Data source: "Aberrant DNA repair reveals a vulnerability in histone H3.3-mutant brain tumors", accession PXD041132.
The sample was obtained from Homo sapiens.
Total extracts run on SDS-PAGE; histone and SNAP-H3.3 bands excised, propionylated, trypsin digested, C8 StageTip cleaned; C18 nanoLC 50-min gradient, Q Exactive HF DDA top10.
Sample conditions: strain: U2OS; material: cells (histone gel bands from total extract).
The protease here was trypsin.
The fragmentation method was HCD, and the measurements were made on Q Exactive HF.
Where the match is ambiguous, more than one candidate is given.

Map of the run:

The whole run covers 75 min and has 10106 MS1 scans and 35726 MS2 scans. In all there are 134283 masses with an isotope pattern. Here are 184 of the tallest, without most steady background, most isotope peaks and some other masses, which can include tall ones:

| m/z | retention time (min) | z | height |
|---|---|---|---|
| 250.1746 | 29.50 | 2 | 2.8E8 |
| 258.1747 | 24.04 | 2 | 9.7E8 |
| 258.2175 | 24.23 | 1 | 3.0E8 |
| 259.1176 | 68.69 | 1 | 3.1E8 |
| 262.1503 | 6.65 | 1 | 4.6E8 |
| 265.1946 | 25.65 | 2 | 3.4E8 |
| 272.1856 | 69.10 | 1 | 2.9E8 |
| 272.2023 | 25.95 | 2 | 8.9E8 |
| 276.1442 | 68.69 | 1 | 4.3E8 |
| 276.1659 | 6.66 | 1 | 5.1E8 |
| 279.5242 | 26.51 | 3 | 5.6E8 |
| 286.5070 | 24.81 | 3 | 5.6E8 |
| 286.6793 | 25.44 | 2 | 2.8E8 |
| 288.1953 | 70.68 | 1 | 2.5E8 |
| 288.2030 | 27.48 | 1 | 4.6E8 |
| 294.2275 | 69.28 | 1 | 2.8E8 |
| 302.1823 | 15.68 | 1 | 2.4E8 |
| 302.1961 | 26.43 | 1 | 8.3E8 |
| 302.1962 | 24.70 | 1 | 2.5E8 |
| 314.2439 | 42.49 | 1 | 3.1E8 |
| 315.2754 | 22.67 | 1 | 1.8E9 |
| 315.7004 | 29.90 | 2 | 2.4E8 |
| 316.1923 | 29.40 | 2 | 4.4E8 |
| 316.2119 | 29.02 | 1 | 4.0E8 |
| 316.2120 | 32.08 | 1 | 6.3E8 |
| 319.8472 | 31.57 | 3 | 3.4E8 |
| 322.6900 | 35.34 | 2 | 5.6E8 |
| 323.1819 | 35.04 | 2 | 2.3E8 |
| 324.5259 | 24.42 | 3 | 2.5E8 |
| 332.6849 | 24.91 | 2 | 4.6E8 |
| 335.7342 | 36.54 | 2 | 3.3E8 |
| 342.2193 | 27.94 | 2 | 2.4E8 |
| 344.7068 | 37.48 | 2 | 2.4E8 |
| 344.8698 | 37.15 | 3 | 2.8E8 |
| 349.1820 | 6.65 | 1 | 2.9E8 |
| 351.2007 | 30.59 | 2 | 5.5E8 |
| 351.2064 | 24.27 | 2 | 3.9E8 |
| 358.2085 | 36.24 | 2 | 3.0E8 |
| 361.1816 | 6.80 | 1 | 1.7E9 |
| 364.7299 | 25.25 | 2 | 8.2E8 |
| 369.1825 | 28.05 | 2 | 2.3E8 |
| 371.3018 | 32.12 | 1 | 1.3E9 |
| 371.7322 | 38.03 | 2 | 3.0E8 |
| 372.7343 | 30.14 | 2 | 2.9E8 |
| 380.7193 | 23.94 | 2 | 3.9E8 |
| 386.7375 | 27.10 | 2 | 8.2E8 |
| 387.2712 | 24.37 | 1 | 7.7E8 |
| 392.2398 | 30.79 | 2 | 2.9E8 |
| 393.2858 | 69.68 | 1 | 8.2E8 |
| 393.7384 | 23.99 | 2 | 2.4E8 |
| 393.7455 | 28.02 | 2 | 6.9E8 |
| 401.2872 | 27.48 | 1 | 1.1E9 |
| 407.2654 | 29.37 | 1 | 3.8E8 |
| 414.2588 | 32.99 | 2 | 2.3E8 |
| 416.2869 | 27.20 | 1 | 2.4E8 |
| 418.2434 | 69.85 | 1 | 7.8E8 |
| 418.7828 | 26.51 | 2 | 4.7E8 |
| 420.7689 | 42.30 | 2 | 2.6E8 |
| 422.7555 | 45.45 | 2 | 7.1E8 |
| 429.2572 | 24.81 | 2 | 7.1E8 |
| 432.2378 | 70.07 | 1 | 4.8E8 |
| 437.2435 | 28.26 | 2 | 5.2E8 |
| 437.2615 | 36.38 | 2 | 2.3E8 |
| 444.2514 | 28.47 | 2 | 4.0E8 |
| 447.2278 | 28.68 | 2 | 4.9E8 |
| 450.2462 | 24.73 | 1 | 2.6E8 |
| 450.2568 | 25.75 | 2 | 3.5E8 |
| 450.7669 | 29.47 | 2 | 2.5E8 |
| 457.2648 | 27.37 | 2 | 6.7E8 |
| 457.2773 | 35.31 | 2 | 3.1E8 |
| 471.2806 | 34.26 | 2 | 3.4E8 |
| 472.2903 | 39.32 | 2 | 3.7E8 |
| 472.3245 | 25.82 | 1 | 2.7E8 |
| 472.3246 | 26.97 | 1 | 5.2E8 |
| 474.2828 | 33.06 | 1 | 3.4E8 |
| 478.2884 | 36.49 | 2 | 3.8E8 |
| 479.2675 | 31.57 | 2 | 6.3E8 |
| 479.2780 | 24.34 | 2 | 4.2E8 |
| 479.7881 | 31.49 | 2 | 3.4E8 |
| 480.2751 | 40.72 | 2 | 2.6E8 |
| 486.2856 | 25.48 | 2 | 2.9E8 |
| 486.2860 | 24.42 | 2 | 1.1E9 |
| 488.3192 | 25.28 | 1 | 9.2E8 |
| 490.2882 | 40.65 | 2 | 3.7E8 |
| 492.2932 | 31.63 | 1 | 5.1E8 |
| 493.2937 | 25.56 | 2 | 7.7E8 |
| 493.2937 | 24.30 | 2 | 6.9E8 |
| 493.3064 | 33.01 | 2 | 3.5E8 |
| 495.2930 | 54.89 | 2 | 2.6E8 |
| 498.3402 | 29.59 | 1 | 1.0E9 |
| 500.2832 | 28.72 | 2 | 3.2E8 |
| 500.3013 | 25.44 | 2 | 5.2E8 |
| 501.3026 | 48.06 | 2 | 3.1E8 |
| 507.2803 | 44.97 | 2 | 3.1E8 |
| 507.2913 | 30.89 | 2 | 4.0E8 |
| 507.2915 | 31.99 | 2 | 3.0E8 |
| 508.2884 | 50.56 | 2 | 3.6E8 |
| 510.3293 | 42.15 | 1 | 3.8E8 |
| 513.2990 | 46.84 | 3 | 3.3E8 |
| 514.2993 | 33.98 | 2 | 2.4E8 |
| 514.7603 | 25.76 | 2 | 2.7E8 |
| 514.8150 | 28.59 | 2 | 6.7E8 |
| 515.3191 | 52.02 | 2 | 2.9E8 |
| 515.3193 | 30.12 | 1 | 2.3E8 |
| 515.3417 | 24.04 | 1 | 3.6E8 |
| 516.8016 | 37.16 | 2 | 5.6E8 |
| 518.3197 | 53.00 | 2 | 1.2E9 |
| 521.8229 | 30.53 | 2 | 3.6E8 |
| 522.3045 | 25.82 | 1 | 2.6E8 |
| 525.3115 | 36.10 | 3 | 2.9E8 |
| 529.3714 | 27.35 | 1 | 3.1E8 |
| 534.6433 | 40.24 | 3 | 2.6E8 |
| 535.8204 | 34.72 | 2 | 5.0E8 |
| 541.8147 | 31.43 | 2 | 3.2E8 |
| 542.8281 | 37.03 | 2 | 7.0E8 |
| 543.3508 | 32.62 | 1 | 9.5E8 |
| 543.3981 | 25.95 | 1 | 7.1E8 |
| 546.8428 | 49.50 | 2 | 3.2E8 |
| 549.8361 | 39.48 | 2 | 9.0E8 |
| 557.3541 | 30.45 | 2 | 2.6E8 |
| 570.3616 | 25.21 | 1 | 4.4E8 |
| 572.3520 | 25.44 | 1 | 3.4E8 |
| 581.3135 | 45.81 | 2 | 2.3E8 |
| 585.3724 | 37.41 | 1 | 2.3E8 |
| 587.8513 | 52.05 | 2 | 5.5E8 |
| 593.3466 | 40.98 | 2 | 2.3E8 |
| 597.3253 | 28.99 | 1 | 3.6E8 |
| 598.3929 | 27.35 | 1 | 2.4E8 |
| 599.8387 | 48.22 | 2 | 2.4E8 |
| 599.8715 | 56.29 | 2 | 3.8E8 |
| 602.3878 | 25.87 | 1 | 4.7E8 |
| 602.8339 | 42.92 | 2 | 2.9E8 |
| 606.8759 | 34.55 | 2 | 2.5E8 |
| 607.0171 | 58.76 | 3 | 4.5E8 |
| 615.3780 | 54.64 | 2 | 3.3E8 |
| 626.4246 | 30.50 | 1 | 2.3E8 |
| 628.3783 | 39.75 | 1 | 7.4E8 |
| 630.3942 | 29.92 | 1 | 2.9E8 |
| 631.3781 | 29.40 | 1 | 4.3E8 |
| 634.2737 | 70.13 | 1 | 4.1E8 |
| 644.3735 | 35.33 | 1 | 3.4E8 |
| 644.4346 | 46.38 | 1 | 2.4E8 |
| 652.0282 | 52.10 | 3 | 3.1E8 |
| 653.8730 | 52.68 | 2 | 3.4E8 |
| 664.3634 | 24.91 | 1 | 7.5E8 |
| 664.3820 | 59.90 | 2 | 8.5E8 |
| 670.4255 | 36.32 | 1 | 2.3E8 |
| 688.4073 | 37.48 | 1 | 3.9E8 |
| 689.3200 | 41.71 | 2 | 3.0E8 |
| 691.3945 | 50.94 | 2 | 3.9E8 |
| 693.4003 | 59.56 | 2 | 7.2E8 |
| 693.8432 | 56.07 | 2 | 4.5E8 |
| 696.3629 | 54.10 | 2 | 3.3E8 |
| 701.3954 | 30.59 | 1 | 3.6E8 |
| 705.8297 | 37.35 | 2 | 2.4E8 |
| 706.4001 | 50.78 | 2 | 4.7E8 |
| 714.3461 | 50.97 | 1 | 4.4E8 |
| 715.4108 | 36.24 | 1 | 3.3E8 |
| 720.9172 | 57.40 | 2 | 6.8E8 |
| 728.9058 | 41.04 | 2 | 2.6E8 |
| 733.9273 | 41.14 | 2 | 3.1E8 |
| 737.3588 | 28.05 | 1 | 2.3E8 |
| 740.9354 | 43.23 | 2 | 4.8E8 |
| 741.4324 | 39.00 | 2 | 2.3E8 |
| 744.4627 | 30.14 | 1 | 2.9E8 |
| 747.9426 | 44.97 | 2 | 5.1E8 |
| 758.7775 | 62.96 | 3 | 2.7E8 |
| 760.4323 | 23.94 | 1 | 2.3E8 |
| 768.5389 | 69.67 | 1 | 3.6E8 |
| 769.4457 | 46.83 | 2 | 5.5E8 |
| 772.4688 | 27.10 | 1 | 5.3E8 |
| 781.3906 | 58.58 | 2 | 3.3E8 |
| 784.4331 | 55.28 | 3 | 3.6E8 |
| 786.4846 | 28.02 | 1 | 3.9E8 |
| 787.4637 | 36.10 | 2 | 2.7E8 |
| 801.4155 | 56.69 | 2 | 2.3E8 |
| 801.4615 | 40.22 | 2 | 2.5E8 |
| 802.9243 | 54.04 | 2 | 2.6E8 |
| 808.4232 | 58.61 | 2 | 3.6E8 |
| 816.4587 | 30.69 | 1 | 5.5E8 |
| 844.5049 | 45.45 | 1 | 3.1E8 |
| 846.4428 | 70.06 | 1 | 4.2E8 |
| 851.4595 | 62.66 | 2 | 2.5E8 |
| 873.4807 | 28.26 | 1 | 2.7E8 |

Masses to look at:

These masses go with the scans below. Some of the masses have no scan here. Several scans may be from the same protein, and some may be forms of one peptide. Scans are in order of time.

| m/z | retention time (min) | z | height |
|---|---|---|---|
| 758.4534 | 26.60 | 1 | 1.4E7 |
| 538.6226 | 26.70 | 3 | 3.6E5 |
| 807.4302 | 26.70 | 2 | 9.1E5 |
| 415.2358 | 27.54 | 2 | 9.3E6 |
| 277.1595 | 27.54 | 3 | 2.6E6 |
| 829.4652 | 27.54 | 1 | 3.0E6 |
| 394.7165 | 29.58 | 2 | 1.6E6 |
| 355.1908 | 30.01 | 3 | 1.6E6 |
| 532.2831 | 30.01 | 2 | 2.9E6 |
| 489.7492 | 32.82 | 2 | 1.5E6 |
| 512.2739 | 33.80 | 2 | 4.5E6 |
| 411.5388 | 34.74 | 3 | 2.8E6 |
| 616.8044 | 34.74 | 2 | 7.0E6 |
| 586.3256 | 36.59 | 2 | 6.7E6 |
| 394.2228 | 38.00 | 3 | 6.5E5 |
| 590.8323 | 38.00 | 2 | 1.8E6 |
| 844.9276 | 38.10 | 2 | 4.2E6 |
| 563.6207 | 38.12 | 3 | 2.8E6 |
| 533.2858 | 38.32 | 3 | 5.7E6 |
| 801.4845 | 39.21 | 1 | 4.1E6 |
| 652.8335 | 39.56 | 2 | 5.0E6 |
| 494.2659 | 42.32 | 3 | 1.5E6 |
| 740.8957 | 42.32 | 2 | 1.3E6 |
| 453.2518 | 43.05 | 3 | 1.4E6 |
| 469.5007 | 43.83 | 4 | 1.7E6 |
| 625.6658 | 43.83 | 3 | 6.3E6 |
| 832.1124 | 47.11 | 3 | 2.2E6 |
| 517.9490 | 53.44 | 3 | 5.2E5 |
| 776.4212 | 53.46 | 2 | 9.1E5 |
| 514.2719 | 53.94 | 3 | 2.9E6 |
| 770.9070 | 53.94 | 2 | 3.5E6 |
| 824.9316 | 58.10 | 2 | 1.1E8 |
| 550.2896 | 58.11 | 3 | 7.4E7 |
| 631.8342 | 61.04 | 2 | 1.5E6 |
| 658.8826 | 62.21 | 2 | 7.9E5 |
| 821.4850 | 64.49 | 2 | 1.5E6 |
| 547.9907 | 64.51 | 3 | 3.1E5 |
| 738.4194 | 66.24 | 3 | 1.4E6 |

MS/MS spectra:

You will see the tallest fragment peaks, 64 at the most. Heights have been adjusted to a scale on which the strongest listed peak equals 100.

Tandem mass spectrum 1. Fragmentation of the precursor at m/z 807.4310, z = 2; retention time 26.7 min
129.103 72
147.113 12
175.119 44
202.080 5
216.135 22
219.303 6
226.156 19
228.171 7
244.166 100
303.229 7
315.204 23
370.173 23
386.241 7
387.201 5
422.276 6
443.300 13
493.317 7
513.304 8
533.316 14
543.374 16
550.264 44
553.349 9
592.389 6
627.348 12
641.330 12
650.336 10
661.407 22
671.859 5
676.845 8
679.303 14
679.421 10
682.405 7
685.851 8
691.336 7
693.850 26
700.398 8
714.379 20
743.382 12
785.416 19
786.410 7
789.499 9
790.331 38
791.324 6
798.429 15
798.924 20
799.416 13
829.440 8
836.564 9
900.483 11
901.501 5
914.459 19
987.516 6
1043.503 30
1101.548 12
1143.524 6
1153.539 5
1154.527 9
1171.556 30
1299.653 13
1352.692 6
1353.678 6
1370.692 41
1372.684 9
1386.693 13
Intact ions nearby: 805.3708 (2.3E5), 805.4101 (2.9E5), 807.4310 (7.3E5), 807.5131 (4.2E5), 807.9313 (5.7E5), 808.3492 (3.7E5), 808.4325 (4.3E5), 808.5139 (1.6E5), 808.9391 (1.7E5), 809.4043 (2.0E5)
Sequence: KVSKQEEASGGPTAPK (very strong, 99%)
Protein: Vasodilator-stimulated phosphoprotein (VASP, P50552)
Assignments: 129.103: y1-H2O, 147.113: y1, 216.135: internal SK, 226.156: y2-H2O, 228.171: b2, 244.166: y2, 315.204: b3, 443.300: b4, 513.304: y5, 553.349: b5-H2O, 627.348: y7, 641.330: b13-H2O^2, 650.336: b13^2, 676.845: b14-H2O^2, 685.851: b14^2, 693.850: y14^2, 700.398: b6, 714.379: y8, 743.382: y15^2, 785.416: y9, 798.429: p-H2O^2, 798.924: p-NH3^2, 829.440: b7, 900.483: b8, 914.459: y10, 987.516: b9, 1043.503: y11, 1101.548: b11, 1153.539: y12-H2O, 1154.527: y12-NH3, 1171.556: y12, 1299.653: b13, 1352.692: b14-H2O, 1353.678: b14-NH3, 1370.692: b14, 1386.693: y14

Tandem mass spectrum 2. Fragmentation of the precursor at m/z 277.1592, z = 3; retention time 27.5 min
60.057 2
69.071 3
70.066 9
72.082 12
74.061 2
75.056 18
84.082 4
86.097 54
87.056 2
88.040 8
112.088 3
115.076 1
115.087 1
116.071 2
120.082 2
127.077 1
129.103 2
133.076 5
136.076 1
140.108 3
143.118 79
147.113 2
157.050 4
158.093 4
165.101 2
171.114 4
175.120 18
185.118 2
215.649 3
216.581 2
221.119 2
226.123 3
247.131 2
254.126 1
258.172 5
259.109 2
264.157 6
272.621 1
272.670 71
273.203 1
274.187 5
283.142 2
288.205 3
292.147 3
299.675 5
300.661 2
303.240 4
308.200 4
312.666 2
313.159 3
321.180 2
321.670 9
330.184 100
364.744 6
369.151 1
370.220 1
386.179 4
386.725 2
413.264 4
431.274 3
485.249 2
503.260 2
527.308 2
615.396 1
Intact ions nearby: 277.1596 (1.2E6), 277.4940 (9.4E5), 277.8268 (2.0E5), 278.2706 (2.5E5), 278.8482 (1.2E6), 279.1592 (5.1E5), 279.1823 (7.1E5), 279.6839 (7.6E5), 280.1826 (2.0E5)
Sequence: GIDNRVR (very strong, 99%)
Protein: Large ribosomal subunit protein eL32 (RPL32, P62910)
Assignments: 72.082: imm(V), 86.097: imm(L/I), 87.056: imm(N), 88.040: imm(D), 112.088: imm(R-NH3), 143.118: a2, 158.093: y1-NH3, 171.114: b2, 175.120: y1, 215.649: y3^2, 264.157: y4-NH3^2, 272.670: y4^2, 274.187: y2, 321.180: y5-H2O^2, 321.670: y5-NH3^2, 330.184: y5^2, 370.220: internal NRV, 386.179: internal DNR, 386.725: y6^2, 413.264: y3-NH3, 485.249: internal DNRV, 527.308: y4-NH3

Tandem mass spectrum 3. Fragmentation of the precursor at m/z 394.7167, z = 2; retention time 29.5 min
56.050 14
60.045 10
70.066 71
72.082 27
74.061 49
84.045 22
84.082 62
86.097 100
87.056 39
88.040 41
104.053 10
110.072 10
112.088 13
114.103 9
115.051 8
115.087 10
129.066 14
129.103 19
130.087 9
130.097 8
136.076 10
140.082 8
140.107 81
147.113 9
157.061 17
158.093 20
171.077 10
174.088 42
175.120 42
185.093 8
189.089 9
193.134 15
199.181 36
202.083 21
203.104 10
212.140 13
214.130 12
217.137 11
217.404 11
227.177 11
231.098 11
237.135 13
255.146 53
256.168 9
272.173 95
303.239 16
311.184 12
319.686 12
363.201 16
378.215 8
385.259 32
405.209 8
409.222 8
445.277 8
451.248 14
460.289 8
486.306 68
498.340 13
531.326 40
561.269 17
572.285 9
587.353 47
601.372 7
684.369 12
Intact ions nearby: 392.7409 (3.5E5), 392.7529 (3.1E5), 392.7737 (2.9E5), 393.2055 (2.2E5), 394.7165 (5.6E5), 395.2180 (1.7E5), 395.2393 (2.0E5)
Sequence: NSTTLPR (very strong, 98%)
Protein: Vasodilator-stimulated phosphoprotein (VASP, P50552)
Assignments: 60.045: imm(S), 70.066: imm(P), 74.061: imm(T), 86.097: imm(L/I), 87.056: a1, 112.088: imm(R-NH3), 158.093: y1-NH3, 171.077: internal ST-H2O, 174.088: a2, 175.120: y1, 185.093: internal TT-H2O, 189.089: internal ST, 202.083: b2, 203.104: internal TT, 255.146: y2-NH3, 272.173: y2, 385.259: y3, 486.306: y4, 587.353: y5

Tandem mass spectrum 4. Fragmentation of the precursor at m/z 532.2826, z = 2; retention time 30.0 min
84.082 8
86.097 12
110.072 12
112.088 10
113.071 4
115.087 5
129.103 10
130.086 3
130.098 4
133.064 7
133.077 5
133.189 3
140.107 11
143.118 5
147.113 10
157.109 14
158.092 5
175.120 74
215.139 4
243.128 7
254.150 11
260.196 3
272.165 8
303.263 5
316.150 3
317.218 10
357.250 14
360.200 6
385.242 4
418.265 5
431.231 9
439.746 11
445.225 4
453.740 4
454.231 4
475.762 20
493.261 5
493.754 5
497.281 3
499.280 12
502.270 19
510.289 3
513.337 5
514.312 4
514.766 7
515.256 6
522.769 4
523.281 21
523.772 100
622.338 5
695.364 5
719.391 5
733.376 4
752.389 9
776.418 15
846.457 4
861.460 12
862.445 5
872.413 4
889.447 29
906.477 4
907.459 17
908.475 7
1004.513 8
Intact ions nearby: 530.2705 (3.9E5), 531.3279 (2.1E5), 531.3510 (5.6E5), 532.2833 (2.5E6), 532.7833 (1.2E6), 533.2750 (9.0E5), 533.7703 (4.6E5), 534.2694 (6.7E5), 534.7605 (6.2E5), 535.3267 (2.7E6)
Sequence: RMGPPVGGHR (very strong, 99%)
Protein: Heterogeneous nuclear ribonucleoprotein L (HNRNPL, P14866)
Assignments: 110.072: imm(H), 112.088: imm(R-NH3), 157.109: y1-H2O, 158.092: y1-NH3, 175.120: y1, 254.150: internal PVG, 360.200: y7^2, 445.225: b9^2, 454.231: y9^2, 523.281: p-H2O^2, 523.772: p-NH3^2, 622.338: y6, 695.364: b7, 719.391: y7, 752.389: b8, 776.418: y8, 872.413: b9-NH3, 889.447: b9, 907.459: y9

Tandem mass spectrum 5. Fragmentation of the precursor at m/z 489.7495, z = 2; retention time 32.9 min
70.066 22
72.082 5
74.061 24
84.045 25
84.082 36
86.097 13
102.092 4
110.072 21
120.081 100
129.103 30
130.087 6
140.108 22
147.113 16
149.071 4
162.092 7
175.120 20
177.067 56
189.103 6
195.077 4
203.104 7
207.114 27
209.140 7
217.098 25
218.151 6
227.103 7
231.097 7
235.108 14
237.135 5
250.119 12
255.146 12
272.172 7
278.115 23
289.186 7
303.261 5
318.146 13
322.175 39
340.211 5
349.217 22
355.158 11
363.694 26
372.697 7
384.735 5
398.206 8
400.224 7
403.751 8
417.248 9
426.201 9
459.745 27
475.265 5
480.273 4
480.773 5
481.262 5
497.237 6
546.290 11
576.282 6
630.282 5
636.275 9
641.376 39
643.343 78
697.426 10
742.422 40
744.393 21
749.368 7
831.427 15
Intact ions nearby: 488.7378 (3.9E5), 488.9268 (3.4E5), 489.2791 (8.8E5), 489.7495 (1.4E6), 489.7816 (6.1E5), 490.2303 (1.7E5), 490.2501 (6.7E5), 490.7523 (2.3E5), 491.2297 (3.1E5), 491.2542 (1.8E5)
Sequence: FSTPEQAAK (very strong, 99%)
Protein: Heterogeneous nuclear ribonucleoprotein L (HNRNPL, P14866)
Assignments: 70.066: imm(P), 74.061: imm(T), 84.045: imm(E-H2O), 84.082: imm(K-NH3), 120.081: imm(F), 129.103: y1-H2O, 130.087: y1-NH3, 147.113: y1, 207.114: a2, 217.098: b2-H2O, 218.151: y2, 227.103: internal PE, 235.108: b2, 289.186: y3, 318.146: b3-H2O, 322.175: y6^2, 363.694: y7-H2O^2, 372.697: y7^2, 400.224: y4-NH3, 417.248: y4, 426.201: internal PEQA, 497.237: internal PEQAA, 546.290: y5, 643.343: y6, 744.393: y7, 831.427: y8

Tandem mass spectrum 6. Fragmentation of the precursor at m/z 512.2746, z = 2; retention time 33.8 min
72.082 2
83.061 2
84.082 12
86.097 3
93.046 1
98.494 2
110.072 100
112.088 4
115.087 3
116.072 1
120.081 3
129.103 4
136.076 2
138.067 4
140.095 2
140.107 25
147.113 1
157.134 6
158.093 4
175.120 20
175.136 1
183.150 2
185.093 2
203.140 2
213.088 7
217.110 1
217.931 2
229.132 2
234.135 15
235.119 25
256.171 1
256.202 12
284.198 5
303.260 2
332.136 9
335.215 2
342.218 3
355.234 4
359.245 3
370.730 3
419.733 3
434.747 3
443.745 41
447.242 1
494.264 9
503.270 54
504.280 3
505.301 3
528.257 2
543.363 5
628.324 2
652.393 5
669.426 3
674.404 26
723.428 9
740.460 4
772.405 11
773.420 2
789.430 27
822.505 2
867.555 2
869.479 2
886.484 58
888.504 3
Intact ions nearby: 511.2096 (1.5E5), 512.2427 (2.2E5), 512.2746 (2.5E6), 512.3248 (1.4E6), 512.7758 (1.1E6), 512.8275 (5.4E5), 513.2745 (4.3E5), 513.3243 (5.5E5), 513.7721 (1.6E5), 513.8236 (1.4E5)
Sequence: HPDMK[+56.0262]K[+56.0262]R (strong, 90%)
Protein: T-complex protein 1 subunit zeta (CCT6A, P40227) (or a close relative)
Assignments: 110.072: imm(H), 112.088: imm(R-NH3), 158.093: y1-NH3, 175.120: y1, 185.093: internal PD-CO, 213.088: internal PD, 217.110: b2-H2O, 235.119: b2, 332.136: b3-H2O, 342.218: y2-NH3, 359.245: y2, 443.745: y6^2, 503.270: p-H2O^2, 543.363: y3, 674.404: y4, 772.405: y5-NH3, 789.430: y5, 886.484: y6

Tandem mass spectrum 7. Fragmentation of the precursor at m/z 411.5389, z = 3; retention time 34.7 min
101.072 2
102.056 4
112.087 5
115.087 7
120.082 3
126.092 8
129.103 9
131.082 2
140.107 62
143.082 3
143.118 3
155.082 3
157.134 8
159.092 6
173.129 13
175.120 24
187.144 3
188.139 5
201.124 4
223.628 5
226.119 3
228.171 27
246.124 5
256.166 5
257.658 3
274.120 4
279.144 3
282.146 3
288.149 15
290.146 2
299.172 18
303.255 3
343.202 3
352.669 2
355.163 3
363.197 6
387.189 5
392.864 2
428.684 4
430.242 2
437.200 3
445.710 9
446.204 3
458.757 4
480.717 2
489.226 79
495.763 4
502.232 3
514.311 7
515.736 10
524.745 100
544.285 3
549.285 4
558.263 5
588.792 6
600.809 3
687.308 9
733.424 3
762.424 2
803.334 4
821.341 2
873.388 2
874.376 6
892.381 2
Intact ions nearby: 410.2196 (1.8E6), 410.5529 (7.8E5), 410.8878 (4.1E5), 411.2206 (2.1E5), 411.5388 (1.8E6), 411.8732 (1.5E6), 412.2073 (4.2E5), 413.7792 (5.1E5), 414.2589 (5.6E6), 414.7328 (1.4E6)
Sequence: K[+56.0262]ASWEERDR (strong, 90%)
Protein: Small ribosomal subunit protein mS22 (MRPS22, P82650)
Assignments: 102.056: imm(E), 112.087: imm(R-NH3), 157.134: a1, 159.092: imm(W), 175.120: y1, 223.628: y3^2, 228.171: a2, 246.124: internal SW-CO, 256.166: b2, 274.120: internal SW, 279.144: y4-H2O^2, 288.149: y4^2, 290.146: y2, 343.202: b3, 352.669: y5^2, 437.200: y6-NH3^2, 445.710: y6^2, 480.717: y7-NH3^2, 489.226: y7^2, 515.736: y8-H2O^2, 524.745: y8^2, 558.263: y4-NH3, 687.308: y5-NH3, 873.388: y6-NH3

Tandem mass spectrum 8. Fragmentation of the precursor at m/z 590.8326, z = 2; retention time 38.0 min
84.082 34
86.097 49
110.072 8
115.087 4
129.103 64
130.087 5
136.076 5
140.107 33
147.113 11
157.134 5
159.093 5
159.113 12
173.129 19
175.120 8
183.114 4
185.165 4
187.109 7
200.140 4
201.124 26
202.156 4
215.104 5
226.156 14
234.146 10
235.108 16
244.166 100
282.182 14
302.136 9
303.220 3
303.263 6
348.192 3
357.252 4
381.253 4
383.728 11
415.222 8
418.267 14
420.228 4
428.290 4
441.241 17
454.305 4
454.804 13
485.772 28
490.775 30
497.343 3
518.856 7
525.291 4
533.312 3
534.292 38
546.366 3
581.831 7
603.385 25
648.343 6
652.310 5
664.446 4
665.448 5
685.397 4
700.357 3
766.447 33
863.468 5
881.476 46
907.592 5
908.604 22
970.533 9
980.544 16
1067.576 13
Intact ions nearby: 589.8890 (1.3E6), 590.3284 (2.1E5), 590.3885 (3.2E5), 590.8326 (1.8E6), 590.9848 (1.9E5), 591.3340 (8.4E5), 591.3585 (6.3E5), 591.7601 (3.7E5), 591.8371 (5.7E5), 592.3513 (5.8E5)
Sequence: LSVDYGKK[+56.0262]SK (strong, 85%); alternatively something unlisted (very weak, 15%)
Protein: Tubulin alpha-1A chain (TUBA1A, Q71U36) (or a close relative)
Assignments: 84.082: imm(K-NH3), 86.097: imm(L/I), 129.103: y1-H2O, 130.087: y1-NH3, 136.076: imm(Y), 147.113: y1, 159.113: internal SV-CO, 173.129: a2, 183.114: b2-H2O, 187.109: internal SV, 201.124: b2, 215.104: internal VD, 234.146: y2, 282.182: b3-H2O, 302.136: internal SVD, 383.728: y6^2, 415.222: b4, 418.267: y3, 441.241: y7^2, 490.775: y8^2, 525.291: y9-H2O^2, 533.312: internal YGKK[+56.0262], 534.292: y9^2, 546.366: y4, 581.831: p-H2O^2, 603.385: y5, 766.447: y6, 863.468: y7-H2O, 881.476: y7, 980.544: y8, 1067.576: y9

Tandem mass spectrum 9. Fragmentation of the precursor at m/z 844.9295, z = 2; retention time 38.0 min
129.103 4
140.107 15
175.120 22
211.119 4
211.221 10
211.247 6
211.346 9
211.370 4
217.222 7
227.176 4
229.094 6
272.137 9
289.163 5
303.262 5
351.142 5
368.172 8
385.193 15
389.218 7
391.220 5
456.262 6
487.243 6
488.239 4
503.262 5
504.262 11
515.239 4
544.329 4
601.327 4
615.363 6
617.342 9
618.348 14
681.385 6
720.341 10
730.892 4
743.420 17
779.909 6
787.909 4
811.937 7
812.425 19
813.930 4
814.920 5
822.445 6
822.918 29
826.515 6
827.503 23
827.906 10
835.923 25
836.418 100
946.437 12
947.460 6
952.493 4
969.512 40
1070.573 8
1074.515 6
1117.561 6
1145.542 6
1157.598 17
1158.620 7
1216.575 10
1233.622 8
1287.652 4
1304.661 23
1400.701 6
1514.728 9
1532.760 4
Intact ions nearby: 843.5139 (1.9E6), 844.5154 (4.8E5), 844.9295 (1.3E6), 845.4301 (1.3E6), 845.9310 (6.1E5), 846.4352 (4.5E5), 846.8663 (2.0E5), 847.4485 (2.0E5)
Sequence: NNRFSTPEQAAK[+56.0262]NR (strong, 90%)
Protein: Heterogeneous nuclear ribonucleoprotein L (HNRNPL, P14866)
Assignments: 175.120: y1, 229.094: b2, 272.137: y2-NH3, 289.163: y2, 368.172: b3-NH3, 385.193: b3, 456.262: y3-NH3, 515.239: b4-NH3, 544.329: y4, 615.363: y5, 720.341: b6, 730.892: y12^2, 743.420: y6, 787.909: y13^2, 835.923: p-H2O^2, 836.418: p-NH3^2, 946.437: b8, 952.493: y8-NH3, 969.512: y8, 1070.573: y9, 1074.515: b9, 1145.542: b10, 1157.598: y10, 1216.575: b11, 1287.652: y11-NH3, 1304.661: y11, 1400.701: b12, 1514.728: b13

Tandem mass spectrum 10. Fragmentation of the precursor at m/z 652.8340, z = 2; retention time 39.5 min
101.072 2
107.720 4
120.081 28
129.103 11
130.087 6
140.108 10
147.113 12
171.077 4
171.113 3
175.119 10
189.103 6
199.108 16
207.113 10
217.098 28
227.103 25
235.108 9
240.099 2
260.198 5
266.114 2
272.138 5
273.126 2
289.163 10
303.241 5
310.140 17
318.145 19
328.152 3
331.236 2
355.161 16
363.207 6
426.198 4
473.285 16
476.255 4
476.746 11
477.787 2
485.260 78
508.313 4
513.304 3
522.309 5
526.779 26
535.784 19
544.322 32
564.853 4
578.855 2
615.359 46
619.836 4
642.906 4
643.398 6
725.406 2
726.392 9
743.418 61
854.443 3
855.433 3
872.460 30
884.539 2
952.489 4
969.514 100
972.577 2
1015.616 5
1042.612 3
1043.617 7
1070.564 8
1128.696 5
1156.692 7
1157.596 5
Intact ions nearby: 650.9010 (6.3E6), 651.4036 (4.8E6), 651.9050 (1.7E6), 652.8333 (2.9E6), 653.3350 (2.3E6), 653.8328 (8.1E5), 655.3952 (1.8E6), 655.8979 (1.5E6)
Relative to scan 9, this peptide measures about 384.19 Da lighter. Recurring here: that scan's y1, y2, y4, y5, y6, y8, y9 and y10.
Sequence: FSTPEQAAK[+56.0262]NR (strong, 90%)
Protein: Heterogeneous nuclear ribonucleoprotein L (HNRNPL, P14866)
Assignments: 101.072: imm(Q), 120.081: imm(F), 171.113: internal TP-CO, 175.119: y1, 199.108: internal TP, 207.113: a2, 217.098: b2-H2O, 227.103: internal PE, 235.108: b2, 272.138: y2-NH3, 289.163: y2, 310.140: internal TPE-H2O, 318.145: b3-H2O, 328.152: internal TPE, 355.161: internal PEQ, 426.198: internal PEQA, 473.285: y3, 476.255: y8-H2O^2, 476.746: y8-NH3^2, 485.260: y8^2, 526.779: y9-H2O^2, 535.784: y9^2, 544.322: y4, 615.359: y5, 726.392: y6-NH3, 743.418: y6, 854.443: y7-H2O, 855.433: y7-NH3, 872.460: y7, 952.489: y8-NH3, 969.514: y8, 1070.564: y9, 1157.596: y10

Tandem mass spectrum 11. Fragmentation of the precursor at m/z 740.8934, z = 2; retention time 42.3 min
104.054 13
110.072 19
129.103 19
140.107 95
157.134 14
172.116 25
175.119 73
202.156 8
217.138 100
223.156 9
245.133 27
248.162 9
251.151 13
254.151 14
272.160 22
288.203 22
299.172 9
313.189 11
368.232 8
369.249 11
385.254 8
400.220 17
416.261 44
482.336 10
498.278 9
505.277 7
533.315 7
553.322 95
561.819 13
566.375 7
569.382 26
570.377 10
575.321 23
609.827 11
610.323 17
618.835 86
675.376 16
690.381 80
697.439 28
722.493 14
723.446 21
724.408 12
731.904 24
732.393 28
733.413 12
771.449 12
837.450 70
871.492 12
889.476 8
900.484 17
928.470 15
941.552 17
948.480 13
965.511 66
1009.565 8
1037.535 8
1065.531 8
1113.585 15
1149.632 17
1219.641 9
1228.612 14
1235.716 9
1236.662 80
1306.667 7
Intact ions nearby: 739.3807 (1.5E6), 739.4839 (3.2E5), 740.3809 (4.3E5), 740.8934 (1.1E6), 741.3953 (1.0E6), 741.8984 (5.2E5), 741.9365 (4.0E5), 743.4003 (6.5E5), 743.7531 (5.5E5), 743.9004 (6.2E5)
Sequence: MISK[+56.0262]QFHHQLR (strong, 90%)
Protein: Eukaryotic translation initiation factor 3 subunit C-like protein (EIF3CL, B5ME19) (or a close relative)
Assignments: 104.054: imm(M), 110.072: imm(H), 175.119: y1, 217.138: a2, 245.133: b2, 254.151: internal SK[+56.0262]-H2O, 272.160: internal SK[+56.0262], 288.203: y2, 313.189: internal K[+56.0262]Q, 400.220: internal SK[+56.0262]Q, 416.261: y3, 498.278: b4-H2O, 553.322: y4, 575.321: y8^2, 609.827: y9-H2O^2, 610.323: y9-NH3^2, 618.835: y9^2, 675.376: y10^2, 690.381: y5, 837.450: y6, 900.484: a7, 928.470: b7, 948.480: y7-NH3, 965.511: y7, 1037.535: a8, 1065.531: b8, 1149.632: y8, 1219.641: y9-NH3, 1236.662: y9, 1306.667: b10

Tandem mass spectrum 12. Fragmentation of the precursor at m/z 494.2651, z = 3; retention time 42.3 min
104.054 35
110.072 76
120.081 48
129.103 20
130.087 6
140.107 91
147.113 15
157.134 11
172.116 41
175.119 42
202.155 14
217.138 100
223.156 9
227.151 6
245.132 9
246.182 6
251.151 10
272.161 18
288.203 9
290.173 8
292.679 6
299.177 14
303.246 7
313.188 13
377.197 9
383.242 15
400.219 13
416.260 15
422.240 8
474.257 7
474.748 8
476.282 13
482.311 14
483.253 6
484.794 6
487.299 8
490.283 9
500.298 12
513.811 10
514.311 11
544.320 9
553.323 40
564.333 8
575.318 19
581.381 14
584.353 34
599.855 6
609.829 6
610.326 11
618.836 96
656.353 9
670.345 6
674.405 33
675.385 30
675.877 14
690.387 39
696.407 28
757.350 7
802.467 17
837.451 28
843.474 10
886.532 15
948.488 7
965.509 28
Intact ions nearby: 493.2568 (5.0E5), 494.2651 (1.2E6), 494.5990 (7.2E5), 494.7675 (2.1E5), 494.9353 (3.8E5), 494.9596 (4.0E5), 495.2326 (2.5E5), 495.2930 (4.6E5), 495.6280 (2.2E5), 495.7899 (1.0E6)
The same neutral mass as scan 11, in a different charge state and at about the same time. Shared peaks include that scan's y2, y3, y4, y5, y6, y7, y8^2 and y9^2.
Sequence: MISK[+56.0262]QFHHQLR (strong, 90%)
Protein: Eukaryotic translation initiation factor 3 subunit C-like protein (EIF3CL, B5ME19) (or a close relative)
Assignments: 104.054: imm(M), 110.072: imm(H), 120.081: imm(F), 175.119: y1, 217.138: a2, 245.132: b2, 272.161: internal SK[+56.0262], 288.203: y2, 313.188: internal K[+56.0262]Q, 400.219: internal SK[+56.0262]Q, 416.260: y3, 474.748: y7-NH3^2, 483.253: y7^2, 553.323: y4, 575.318: y8^2, 609.829: y9-H2O^2, 610.326: y9-NH3^2, 618.836: y9^2, 690.387: y5, 837.451: y6, 948.488: y7-NH3, 965.509: y7

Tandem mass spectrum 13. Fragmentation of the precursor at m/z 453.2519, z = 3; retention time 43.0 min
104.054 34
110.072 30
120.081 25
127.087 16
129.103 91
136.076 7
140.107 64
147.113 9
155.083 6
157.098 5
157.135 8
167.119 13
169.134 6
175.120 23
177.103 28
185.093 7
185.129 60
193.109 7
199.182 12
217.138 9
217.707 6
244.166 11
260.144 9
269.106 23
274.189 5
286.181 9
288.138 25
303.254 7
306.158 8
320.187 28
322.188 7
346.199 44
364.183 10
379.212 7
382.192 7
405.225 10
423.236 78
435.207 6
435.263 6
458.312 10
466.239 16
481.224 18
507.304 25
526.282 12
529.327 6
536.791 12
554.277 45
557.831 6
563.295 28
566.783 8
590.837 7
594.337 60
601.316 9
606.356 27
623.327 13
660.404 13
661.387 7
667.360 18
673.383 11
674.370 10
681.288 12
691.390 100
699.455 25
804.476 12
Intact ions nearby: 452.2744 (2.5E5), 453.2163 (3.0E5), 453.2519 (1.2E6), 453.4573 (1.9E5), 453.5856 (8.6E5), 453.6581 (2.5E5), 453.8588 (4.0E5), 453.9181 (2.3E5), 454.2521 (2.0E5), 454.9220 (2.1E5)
Sequence: TK[+56.0262]HMLPSGFRK (strong, 85%); alternatively something unlisted (very weak, 15%)
Protein: Large ribosomal subunit protein eL32 (RPL32, P62910)
Assignments: 104.054: imm(M), 110.072: imm(H), 120.081: imm(F), 129.103: y1-H2O, 147.113: y1, 157.098: internal PS-CO, 185.093: internal PS, 269.106: internal HM, 322.188: internal K[+56.0262]H, 346.199: y6^2, 382.192: internal HML, 405.225: b3-H2O, 423.236: b3, 507.304: y4, 526.282: a4, 536.791: y9^2, 554.277: b4, 594.337: y5, 667.360: b5, 673.383: y6-H2O, 674.370: y6-NH3, 691.390: y6, 804.476: y7

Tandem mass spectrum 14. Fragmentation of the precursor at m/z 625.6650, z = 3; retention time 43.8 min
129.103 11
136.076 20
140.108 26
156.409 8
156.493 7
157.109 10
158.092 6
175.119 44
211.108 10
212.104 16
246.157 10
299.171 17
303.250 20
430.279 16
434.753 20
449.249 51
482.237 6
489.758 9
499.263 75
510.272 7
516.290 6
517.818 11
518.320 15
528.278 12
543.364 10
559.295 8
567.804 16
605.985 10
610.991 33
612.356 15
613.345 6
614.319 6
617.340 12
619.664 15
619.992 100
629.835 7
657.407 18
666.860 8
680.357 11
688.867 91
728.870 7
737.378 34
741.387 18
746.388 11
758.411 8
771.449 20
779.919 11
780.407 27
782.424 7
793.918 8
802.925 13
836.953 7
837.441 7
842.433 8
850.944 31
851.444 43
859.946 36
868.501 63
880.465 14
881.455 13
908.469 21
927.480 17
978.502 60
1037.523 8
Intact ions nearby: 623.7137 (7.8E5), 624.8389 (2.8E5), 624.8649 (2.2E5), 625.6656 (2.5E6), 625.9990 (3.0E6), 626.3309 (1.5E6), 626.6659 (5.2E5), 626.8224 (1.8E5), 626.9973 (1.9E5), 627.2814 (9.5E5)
Sequence: RNLDIERPTYTNLNR (very strong, 99%)
Protein: Tubulin alpha-1A chain (TUBA1A, Q71U36) (or a close relative)
Assignments: 136.076: imm(Y), 157.109: y1-H2O, 158.092: y1-NH3, 175.119: y1, 449.249: b7^2, 482.237: b4-NH3, 489.758: y8^2, 499.263: b4, 516.290: y4, 559.295: y9-NH3^2, 567.804: y9^2, 612.356: b5, 617.340: y5, 619.664: p-H2O^3, 619.992: p-NH3^3, 629.835: b10^2, 680.357: b11^2, 688.867: y11^2, 728.870: b12-NH3^2, 737.378: b12^2, 741.387: b6, 746.388: y12^2, 780.407: y6, 793.918: b13^2, 802.925: y13^2, 842.433: b14-NH3^2, 850.944: b14^2, 851.444: y14-NH3^2, 859.946: y14^2, 880.465: b7-NH3, 881.455: y7, 978.502: y8

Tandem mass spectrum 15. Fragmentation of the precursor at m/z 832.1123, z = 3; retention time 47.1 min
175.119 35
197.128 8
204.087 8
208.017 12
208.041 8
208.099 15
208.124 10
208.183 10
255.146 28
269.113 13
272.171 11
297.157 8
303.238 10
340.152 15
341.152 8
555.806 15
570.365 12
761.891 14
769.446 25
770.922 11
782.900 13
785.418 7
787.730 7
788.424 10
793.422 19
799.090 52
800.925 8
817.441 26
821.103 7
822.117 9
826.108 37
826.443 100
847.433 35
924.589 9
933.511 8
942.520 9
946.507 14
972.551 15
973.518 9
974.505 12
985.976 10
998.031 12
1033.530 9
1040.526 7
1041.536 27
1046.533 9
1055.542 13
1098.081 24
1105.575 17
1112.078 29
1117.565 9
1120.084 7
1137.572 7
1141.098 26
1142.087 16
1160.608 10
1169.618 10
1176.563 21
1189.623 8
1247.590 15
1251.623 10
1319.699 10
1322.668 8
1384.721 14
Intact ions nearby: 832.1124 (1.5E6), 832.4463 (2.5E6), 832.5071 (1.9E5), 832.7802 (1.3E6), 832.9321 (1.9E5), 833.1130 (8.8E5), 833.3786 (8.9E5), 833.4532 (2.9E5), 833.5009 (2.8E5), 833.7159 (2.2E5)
Sequence: VPAQSESVRRPWEK[+56.0262]NSTTLPR (weak, 40%); alternatively something unlisted (weak, 60%)
Protein: Vasodilator-stimulated phosphoprotein (VASP, P50552), if the peptide is right
Assignments: 175.119: y1, 197.128: b2, 255.146: y2-NH3, 272.171: y2, 297.157: internal PAQ, 555.806: b10^2, 761.891: b13^2, 770.922: y12^2, 788.424: y7, 799.090: y20^3, 826.108: p-H2O^3, 826.443: p-NH3^3, 933.511: y15-NH3^2, 972.551: y8, 998.031: y16-NH3^2, 1041.536: y17-NH3^2, 1046.533: b18-H2O^2, 1055.542: b18^2, 1105.575: y18-NH3^2, 1112.078: b19^2, 1141.098: y19-NH3^2, 1160.608: b20^2, 1384.721: y11

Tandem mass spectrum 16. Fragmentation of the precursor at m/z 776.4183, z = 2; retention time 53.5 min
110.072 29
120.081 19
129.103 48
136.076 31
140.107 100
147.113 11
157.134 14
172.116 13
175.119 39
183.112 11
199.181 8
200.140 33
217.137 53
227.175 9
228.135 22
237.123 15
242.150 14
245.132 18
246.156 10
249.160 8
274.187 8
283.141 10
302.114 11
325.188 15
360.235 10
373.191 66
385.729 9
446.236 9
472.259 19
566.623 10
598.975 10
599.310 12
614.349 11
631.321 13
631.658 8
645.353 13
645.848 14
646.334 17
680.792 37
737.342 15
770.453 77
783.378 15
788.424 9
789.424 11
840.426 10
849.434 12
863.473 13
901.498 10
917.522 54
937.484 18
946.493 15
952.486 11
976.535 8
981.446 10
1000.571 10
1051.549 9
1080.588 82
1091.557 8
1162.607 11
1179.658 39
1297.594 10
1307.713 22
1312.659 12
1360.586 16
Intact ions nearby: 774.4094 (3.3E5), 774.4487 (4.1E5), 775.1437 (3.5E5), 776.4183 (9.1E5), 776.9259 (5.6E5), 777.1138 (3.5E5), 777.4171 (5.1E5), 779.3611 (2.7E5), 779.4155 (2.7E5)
Sequence: MIQVYFPK[+56.0262]EGRK (strong, 90%)
Protein: Small ribosomal subunit protein mS22 (MRPS22, P82650)
Assignments: 120.081: imm(F), 129.103: y1-H2O, 136.076: imm(Y), 147.113: y1, 200.140: internal QV-CO, 217.137: a2, 228.135: internal QV, 242.150: internal IQ, 245.132: b2, 360.235: y3, 373.191: b3, 385.729: y6^2, 472.259: b4, 645.353: y10-H2O^2, 645.848: y10-NH3^2, 770.453: y6, 917.522: y7, 1080.588: y8, 1179.658: y9, 1307.713: y10

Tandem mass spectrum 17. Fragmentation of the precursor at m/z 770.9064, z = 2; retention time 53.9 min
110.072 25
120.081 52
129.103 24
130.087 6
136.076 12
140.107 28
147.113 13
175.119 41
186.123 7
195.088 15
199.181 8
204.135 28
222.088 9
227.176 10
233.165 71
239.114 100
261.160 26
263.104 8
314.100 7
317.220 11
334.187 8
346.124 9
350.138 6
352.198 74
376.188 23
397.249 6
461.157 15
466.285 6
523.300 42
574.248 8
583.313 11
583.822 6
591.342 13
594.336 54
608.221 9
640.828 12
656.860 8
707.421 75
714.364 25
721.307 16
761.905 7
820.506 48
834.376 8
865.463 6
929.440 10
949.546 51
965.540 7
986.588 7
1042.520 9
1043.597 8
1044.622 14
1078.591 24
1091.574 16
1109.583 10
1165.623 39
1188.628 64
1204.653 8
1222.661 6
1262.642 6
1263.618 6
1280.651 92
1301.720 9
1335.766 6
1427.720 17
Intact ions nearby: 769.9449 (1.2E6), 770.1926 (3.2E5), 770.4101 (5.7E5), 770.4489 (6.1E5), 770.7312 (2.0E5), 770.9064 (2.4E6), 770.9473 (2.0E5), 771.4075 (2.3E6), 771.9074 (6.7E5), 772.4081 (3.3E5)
Sequence: IFDSEEILAGYKR (very strong, 99%)
Protein: Asparagine--tRNA ligase, cytoplasmic (NARS1, O43776)
Assignments: 120.081: imm(F), 136.076: imm(Y), 175.119: y1, 199.181: internal IL-CO, 227.176: internal IL, 233.165: a2, 261.160: b2, 263.104: internal FD, 346.124: internal SEE, 350.138: internal FDS, 376.188: b3, 523.300: y4, 574.248: b5-H2O, 583.313: y10^2, 594.336: y5, 640.828: y11^2, 707.421: y6, 714.364: y12^2, 721.307: b6, 761.905: p-H2O^2, 820.506: y7, 949.546: y8, 1078.591: y9, 1165.623: y10, 1262.642: y11-H2O, 1263.618: y11-NH3, 1280.651: y11, 1427.720: y12

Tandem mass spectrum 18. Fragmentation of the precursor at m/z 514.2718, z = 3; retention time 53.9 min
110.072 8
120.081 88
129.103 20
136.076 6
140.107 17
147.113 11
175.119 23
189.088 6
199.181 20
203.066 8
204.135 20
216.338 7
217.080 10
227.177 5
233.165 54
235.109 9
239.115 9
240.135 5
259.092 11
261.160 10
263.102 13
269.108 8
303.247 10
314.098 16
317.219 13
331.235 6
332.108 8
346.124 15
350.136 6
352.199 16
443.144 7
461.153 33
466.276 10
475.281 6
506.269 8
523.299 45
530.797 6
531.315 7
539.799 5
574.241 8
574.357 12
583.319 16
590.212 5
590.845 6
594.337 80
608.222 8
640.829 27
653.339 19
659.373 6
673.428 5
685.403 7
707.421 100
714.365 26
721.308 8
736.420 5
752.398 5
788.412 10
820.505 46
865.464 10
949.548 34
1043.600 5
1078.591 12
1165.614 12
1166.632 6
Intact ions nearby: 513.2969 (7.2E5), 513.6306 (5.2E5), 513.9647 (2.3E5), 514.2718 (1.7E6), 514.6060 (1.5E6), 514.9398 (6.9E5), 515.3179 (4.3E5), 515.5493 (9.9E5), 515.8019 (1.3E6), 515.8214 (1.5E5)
Same neutral mass as scan 17, in a different charge state and at about the same time. The peaks in common include scan 17's y6, y7, y8, y9, y10, y10^2, y11^2 and y12^2.
Sequence: IFDSEEILAGYKR (very strong, 99%)
Protein: Asparagine--tRNA ligase, cytoplasmic (NARS1, O43776)
Assignments: 120.081: imm(F), 136.076: imm(Y), 175.119: y1, 199.181: internal IL-CO, 203.066: internal DS, 227.177: internal IL, 233.165: a2, 235.109: internal FD-CO, 259.092: internal EE, 261.160: b2, 263.102: internal FD, 314.098: internal DSE-H2O, 332.108: internal DSE, 346.124: internal SEE, 350.136: internal FDS, 461.153: internal DSEE, 466.276: y3, 475.281: y8^2, 506.269: y4-NH3, 523.299: y4, 530.797: y9-H2O^2, 539.799: y9^2, 583.319: y10^2, 594.337: y5, 640.829: y11^2, 707.421: y6, 714.365: y12^2, 721.308: b6, 820.505: y7, 949.548: y8, 1078.591: y9, 1165.614: y10

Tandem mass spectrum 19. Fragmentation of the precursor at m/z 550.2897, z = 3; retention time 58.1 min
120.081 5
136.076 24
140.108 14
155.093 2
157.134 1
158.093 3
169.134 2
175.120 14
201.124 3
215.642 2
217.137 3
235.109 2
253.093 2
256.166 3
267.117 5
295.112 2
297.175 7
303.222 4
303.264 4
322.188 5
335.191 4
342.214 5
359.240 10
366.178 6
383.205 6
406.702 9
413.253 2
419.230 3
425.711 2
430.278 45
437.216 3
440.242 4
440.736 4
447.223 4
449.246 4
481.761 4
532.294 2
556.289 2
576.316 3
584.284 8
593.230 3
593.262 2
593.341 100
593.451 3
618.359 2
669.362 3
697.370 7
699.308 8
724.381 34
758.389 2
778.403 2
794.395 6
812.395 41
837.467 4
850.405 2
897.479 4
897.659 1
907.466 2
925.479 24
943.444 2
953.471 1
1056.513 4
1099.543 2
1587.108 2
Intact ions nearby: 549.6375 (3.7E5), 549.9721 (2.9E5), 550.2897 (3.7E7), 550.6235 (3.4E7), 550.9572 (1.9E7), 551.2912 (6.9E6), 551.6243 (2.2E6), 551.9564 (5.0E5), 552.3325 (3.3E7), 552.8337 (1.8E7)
Sequence: LDHK[+56.0262]FDLMYAK[+56.0262]R (strong, 90%)
Protein: Tubulin alpha-1A chain (TUBA1A, Q71U36) (or a close relative)
Assignments: 120.081: imm(F), 136.076: imm(Y), 158.093: y1-NH3, 175.120: y1, 201.124: a2, 215.642: y3^2, 235.109: internal YA, 253.093: internal DH, 256.166: internal AK[+56.0262], 267.117: internal MY-CO, 295.112: internal MY, 297.175: y4^2, 322.188: internal HK[+56.0262], 342.214: y2-NH3, 359.240: y2, 366.178: b3, 406.702: b6^2, 413.253: y3-NH3, 419.230: internal YAK[+56.0262], 430.278: y3, 437.216: internal DHK[+56.0262], 447.223: internal K[+56.0262]FD, 532.294: b4-H2O, 576.316: y4-NH3, 584.284: internal DHK[+56.0262]F, 593.341: y4, 697.370: b5, 724.381: y5, 794.395: b6-H2O, 812.395: b6, 837.467: y6, 897.479: a7, 907.466: b7-H2O, 925.479: b7, 1056.513: b8

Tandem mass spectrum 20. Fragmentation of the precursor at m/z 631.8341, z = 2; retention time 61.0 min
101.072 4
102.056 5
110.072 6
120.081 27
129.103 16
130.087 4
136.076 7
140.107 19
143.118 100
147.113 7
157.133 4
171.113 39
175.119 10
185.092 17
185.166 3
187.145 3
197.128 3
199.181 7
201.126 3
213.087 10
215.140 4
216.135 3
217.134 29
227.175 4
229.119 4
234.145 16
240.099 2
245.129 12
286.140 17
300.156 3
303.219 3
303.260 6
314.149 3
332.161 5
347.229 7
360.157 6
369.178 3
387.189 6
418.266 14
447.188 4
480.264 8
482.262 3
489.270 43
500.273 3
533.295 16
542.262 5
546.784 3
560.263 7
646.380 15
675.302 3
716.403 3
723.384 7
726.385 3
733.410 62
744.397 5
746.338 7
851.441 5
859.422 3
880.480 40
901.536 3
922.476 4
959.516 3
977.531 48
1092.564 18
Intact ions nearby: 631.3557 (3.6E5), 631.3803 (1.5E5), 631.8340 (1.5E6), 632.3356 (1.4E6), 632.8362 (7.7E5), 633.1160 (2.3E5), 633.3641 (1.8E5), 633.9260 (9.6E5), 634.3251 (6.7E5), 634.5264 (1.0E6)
Sequence: GIDPFSLDALSK (very strong, 99%)
Protein: T-complex protein 1 subunit zeta (CCT6A, P40227)
Assignments: 120.081: imm(F), 129.103: y1-H2O, 130.087: y1-NH3, 143.118: a2, 147.113: y1, 171.113: b2, 185.092: internal DP-CO, 201.126: internal SL, 213.087: internal DP, 216.135: y2-H2O, 217.134: internal PF-CO, 229.119: internal ID, 234.145: y2, 245.129: internal PF, 286.140: b3, 300.156: internal LDA, 314.149: internal PFS-H2O, 332.161: internal PFS, 347.229: y3, 360.157: internal DPF, 387.189: internal SLDA, 418.266: y4, 447.188: internal DPFS, 480.264: y9-H2O^2, 489.270: y9^2, 533.295: y5, 546.784: y10^2, 646.380: y6, 733.410: y7, 880.480: y8, 959.516: y9-H2O, 977.531: y9, 1092.564: y10

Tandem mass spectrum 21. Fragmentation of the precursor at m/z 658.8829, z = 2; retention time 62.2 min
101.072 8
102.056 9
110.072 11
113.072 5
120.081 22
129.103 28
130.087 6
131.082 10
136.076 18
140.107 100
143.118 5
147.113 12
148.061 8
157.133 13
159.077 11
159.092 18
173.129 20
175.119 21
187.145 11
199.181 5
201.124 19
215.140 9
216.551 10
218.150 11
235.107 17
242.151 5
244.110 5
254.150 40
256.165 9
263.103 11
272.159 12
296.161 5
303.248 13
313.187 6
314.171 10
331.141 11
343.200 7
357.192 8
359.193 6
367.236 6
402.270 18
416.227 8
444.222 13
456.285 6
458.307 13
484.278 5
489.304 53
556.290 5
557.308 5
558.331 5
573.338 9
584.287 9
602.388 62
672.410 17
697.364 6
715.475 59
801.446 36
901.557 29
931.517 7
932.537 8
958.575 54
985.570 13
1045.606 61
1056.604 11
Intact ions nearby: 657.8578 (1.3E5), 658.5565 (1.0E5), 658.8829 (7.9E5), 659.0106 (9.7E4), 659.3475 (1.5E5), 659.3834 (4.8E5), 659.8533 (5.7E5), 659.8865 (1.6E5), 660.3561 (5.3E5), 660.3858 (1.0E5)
Sequence: GTLSGWILSK[+56.0262]AK (strong, 90%)
Protein: Calnexin (CANX, P27824)
Assignments: 129.103: y1-H2O, 130.087: y1-NH3, 131.082: a2, 147.113: y1, 159.077: b2, 159.092: imm(W), 187.145: internal TL-CO, 201.124: y2-NH3, 215.140: internal TL, 218.150: y2, 244.110: internal GW, 254.150: b3-H2O, 256.165: internal K[+56.0262]A, 272.159: b3, 331.141: internal SGW, 343.200: internal SK[+56.0262]A, 357.192: internal GWI, 359.193: b4, 402.270: y3, 444.222: internal LSGW, 456.285: internal LSK[+56.0262]A, 489.304: y4, 584.287: b6-H2O, 602.388: y5, 697.364: b7-H2O, 715.475: y6, 901.557: y7, 958.575: y8, 1045.606: y9

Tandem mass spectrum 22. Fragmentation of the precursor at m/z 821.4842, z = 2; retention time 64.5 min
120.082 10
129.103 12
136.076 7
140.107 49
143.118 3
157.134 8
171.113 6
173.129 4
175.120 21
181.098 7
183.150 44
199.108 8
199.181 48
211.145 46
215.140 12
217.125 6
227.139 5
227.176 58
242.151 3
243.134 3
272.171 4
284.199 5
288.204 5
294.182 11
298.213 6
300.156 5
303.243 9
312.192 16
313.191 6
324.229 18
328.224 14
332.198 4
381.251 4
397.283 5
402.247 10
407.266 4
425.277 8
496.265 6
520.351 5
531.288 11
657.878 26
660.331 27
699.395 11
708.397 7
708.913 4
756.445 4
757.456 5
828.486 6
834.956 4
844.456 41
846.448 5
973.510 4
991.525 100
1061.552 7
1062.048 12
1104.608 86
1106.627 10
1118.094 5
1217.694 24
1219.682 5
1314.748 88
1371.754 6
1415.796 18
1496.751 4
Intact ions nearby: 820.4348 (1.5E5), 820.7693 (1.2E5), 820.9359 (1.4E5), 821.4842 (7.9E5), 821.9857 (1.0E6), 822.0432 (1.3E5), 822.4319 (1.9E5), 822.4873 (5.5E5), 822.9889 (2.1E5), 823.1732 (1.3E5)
Sequence: ILTPIIFK[+56.0262]EENLR (strong, 90%)
Protein: Small ribosomal subunit protein mS22 (MRPS22, P82650)
Assignments: 120.082: imm(F), 171.113: internal TP-CO, 175.120: y1, 181.098: internal TP-H2O, 183.150: internal PI-CO, 199.108: internal TP, 199.181: a2, 211.145: internal PI, 215.140: internal LT, 227.176: b2, 288.204: y2, 294.182: internal LTP-H2O, 312.192: internal LTP, 324.229: internal PII, 328.224: b3, 332.198: internal FK[+56.0262], 397.283: a4, 402.247: y3, 407.266: b4-H2O, 425.277: b4, 496.265: y7^2, 520.351: b5-H2O, 531.288: y4, 657.878: y10^2, 660.331: y5, 699.395: y11-H2O^2, 708.397: y11^2, 844.456: y6, 973.510: y7-H2O, 991.525: y7, 1104.608: y8, 1217.694: y9, 1314.748: y10, 1415.796: y11

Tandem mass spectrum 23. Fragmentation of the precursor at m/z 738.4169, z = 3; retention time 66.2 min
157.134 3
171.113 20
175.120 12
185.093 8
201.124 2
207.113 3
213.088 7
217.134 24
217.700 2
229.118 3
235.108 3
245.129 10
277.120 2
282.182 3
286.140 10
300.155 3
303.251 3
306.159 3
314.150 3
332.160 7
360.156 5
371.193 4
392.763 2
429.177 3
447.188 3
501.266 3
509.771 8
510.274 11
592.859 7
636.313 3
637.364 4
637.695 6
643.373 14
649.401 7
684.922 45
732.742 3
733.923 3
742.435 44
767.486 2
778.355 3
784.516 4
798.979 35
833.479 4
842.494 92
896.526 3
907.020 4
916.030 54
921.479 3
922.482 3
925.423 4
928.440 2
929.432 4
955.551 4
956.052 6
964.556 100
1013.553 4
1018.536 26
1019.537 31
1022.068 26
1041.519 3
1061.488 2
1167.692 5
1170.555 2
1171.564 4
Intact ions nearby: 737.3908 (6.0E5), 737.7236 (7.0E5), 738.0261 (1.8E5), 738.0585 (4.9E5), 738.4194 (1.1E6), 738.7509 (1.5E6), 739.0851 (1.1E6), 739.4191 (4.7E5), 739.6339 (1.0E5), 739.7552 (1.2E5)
Relative to scan 20, this peptide measures about 950.58 Da heavier. Shared peaks include scan 20's b2 and b3. Moved by the same mass, divided by the ion's charge: scan 20's y9^2 to 964.556 (y17^2 here), y10^2 to 1022.068 (y18^2 here).
Sequence: GIDPFSLDALSK[+56.0262]EGIVALRR (strong, 90%)
Protein: T-complex protein 1 subunit zeta (CCT6A, P40227)
Assignments: 171.113: b2, 175.120: y1, 185.093: internal DP-CO, 201.124: internal SL, 207.113: internal FS-CO, 213.088: internal DP, 217.134: internal PF-CO, 229.118: internal ID, 235.108: internal FS, 245.129: internal PF, 286.140: b3, 300.155: internal LDA, 314.150: internal PFS-H2O, 332.160: internal PFS, 360.156: internal DPF, 371.193: internal K[+56.0262]EG, 392.763: y7^2, 447.188: internal DPFS, 592.859: y10^2, 643.373: y17^3, 649.401: y11^2, 684.922: y12^2, 732.742: p-NH3^3, 733.923: y13-NH3^2, 742.435: y13^2, 767.486: y7-NH3, 784.516: y7, 798.979: y14^2, 842.494: y15^2, 896.526: y8-NH3, 907.020: y16-H2O^2, 916.030: y16^2, 955.551: y17-H2O^2, 956.052: y17-H2O^2 isotope, 964.556: y17^2, 1013.553: y18-NH3^2, 1022.068: y18^2, 1167.692: y10-NH3

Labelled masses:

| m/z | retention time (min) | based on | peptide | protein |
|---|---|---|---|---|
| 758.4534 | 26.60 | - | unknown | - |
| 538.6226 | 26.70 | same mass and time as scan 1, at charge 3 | KVSKQEEASGGPTAPK | VASP |
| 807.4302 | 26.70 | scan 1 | KVSKQEEASGGPTAPK | VASP |
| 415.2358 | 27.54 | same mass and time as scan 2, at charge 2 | GIDNRVR | RPL32 |
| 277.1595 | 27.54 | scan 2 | GIDNRVR | RPL32 |
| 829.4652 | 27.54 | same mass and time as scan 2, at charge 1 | GIDNRVR | RPL32 |
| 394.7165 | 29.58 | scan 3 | NSTTLPR | VASP |
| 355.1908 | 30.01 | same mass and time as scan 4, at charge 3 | RMGPPVGGHR | HNRNPL |
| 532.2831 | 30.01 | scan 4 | RMGPPVGGHR | HNRNPL |
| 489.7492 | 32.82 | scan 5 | FSTPEQAAK | HNRNPL |
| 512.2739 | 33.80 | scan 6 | HPDMK[+56.0262]K[+56.0262]R | CCT6A (or a close relative) |
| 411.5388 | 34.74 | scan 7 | K[+56.0262]ASWEERDR | MRPS22 |
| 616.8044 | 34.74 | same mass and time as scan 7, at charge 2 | K[+56.0262]ASWEERDR | MRPS22 |
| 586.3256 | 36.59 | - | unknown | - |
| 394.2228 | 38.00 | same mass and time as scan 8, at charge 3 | LSVDYGKK[+56.0262]SK | TUBA1A (or a close relative) |
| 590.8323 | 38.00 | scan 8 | LSVDYGKK[+56.0262]SK | TUBA1A (or a close relative) |
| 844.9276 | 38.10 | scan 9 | NNRFSTPEQAAK[+56.0262]NR | HNRNPL |
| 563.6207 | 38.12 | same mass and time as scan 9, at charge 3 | NNRFSTPEQAAK[+56.0262]NR | HNRNPL |
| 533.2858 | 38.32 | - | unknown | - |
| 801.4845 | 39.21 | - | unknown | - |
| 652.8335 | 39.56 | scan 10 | FSTPEQAAK[+56.0262]NR | HNRNPL |
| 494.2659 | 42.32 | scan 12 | MISK[+56.0262]QFHHQLR | EIF3CL (or a close relative) |
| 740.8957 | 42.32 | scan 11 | MISK[+56.0262]QFHHQLR | EIF3CL (or a close relative) |
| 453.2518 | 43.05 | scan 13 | TK[+56.0262]HMLPSGFRK | RPL32 |
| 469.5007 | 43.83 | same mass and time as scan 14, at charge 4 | RNLDIERPTYTNLNR | TUBA1A (or a close relative) |
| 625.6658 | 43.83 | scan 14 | RNLDIERPTYTNLNR | TUBA1A (or a close relative) |
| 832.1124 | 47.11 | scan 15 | VPAQSESVRRPWEK[+56.0262]NSTTLPR (only a guess) | VASP, if the peptide is right |
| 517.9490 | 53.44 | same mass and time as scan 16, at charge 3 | MIQVYFPK[+56.0262]EGRK | MRPS22 |
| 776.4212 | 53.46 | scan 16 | MIQVYFPK[+56.0262]EGRK | MRPS22 |
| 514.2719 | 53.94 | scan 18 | IFDSEEILAGYKR | NARS1 |
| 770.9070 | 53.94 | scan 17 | IFDSEEILAGYKR | NARS1 |
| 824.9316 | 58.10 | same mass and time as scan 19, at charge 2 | LDHK[+56.0262]FDLMYAK[+56.0262]R | TUBA1A (or a close relative) |
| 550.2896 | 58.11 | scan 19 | LDHK[+56.0262]FDLMYAK[+56.0262]R | TUBA1A (or a close relative) |
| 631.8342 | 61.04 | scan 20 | GIDPFSLDALSK | CCT6A |
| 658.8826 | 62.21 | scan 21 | GTLSGWILSK[+56.0262]AK | CANX |
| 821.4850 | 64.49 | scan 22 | ILTPIIFK[+56.0262]EENLR | MRPS22 |
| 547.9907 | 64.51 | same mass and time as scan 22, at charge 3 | ILTPIIFK[+56.0262]EENLR | MRPS22 |
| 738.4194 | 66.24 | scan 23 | GIDPFSLDALSK[+56.0262]EGIVALRR | CCT6A |

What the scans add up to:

- Scans 1 and 3: 2 peptides of Vasodilator-stimulated phosphoprotein (VASP, P50552). These scans cover residues 237-252 and 313-319 of its 380 residues. Scan 15 may belong here too.
- Scans 2 and 13: 2 peptides of Large ribosomal subunit protein eL32 (RPL32, P62910). These scans cover residues 40-46 and 66-76 of its 135 residues.
- Scans 4, 5, 9 and 10: 4 peptides of Heterogeneous nuclear ribonucleoprotein L (HNRNPL, P14866). These scans cover residues 344-353 and 482-495 of its 589 residues.
- Scans 6, 20 and 23: 3 peptides of T-complex protein 1 subunit zeta (CCT6A, P40227). These scans cover residues 218-224 and 296-315 of its 531 residues. 1 of the peptides could also come from a close relative.
- Scans 7, 16 and 22: 3 peptides of Small ribosomal subunit protein mS22 (MRPS22, P82650). These scans cover residues 183-216 of its 360 residues.
- Scans 8, 14 and 19: 3 peptides of Tubulin alpha-1A chain (TUBA1A, Q71U36). These scans cover residues 157-166, 215-229 and 391-402 of its 451 residues. Each could also come from a close relative.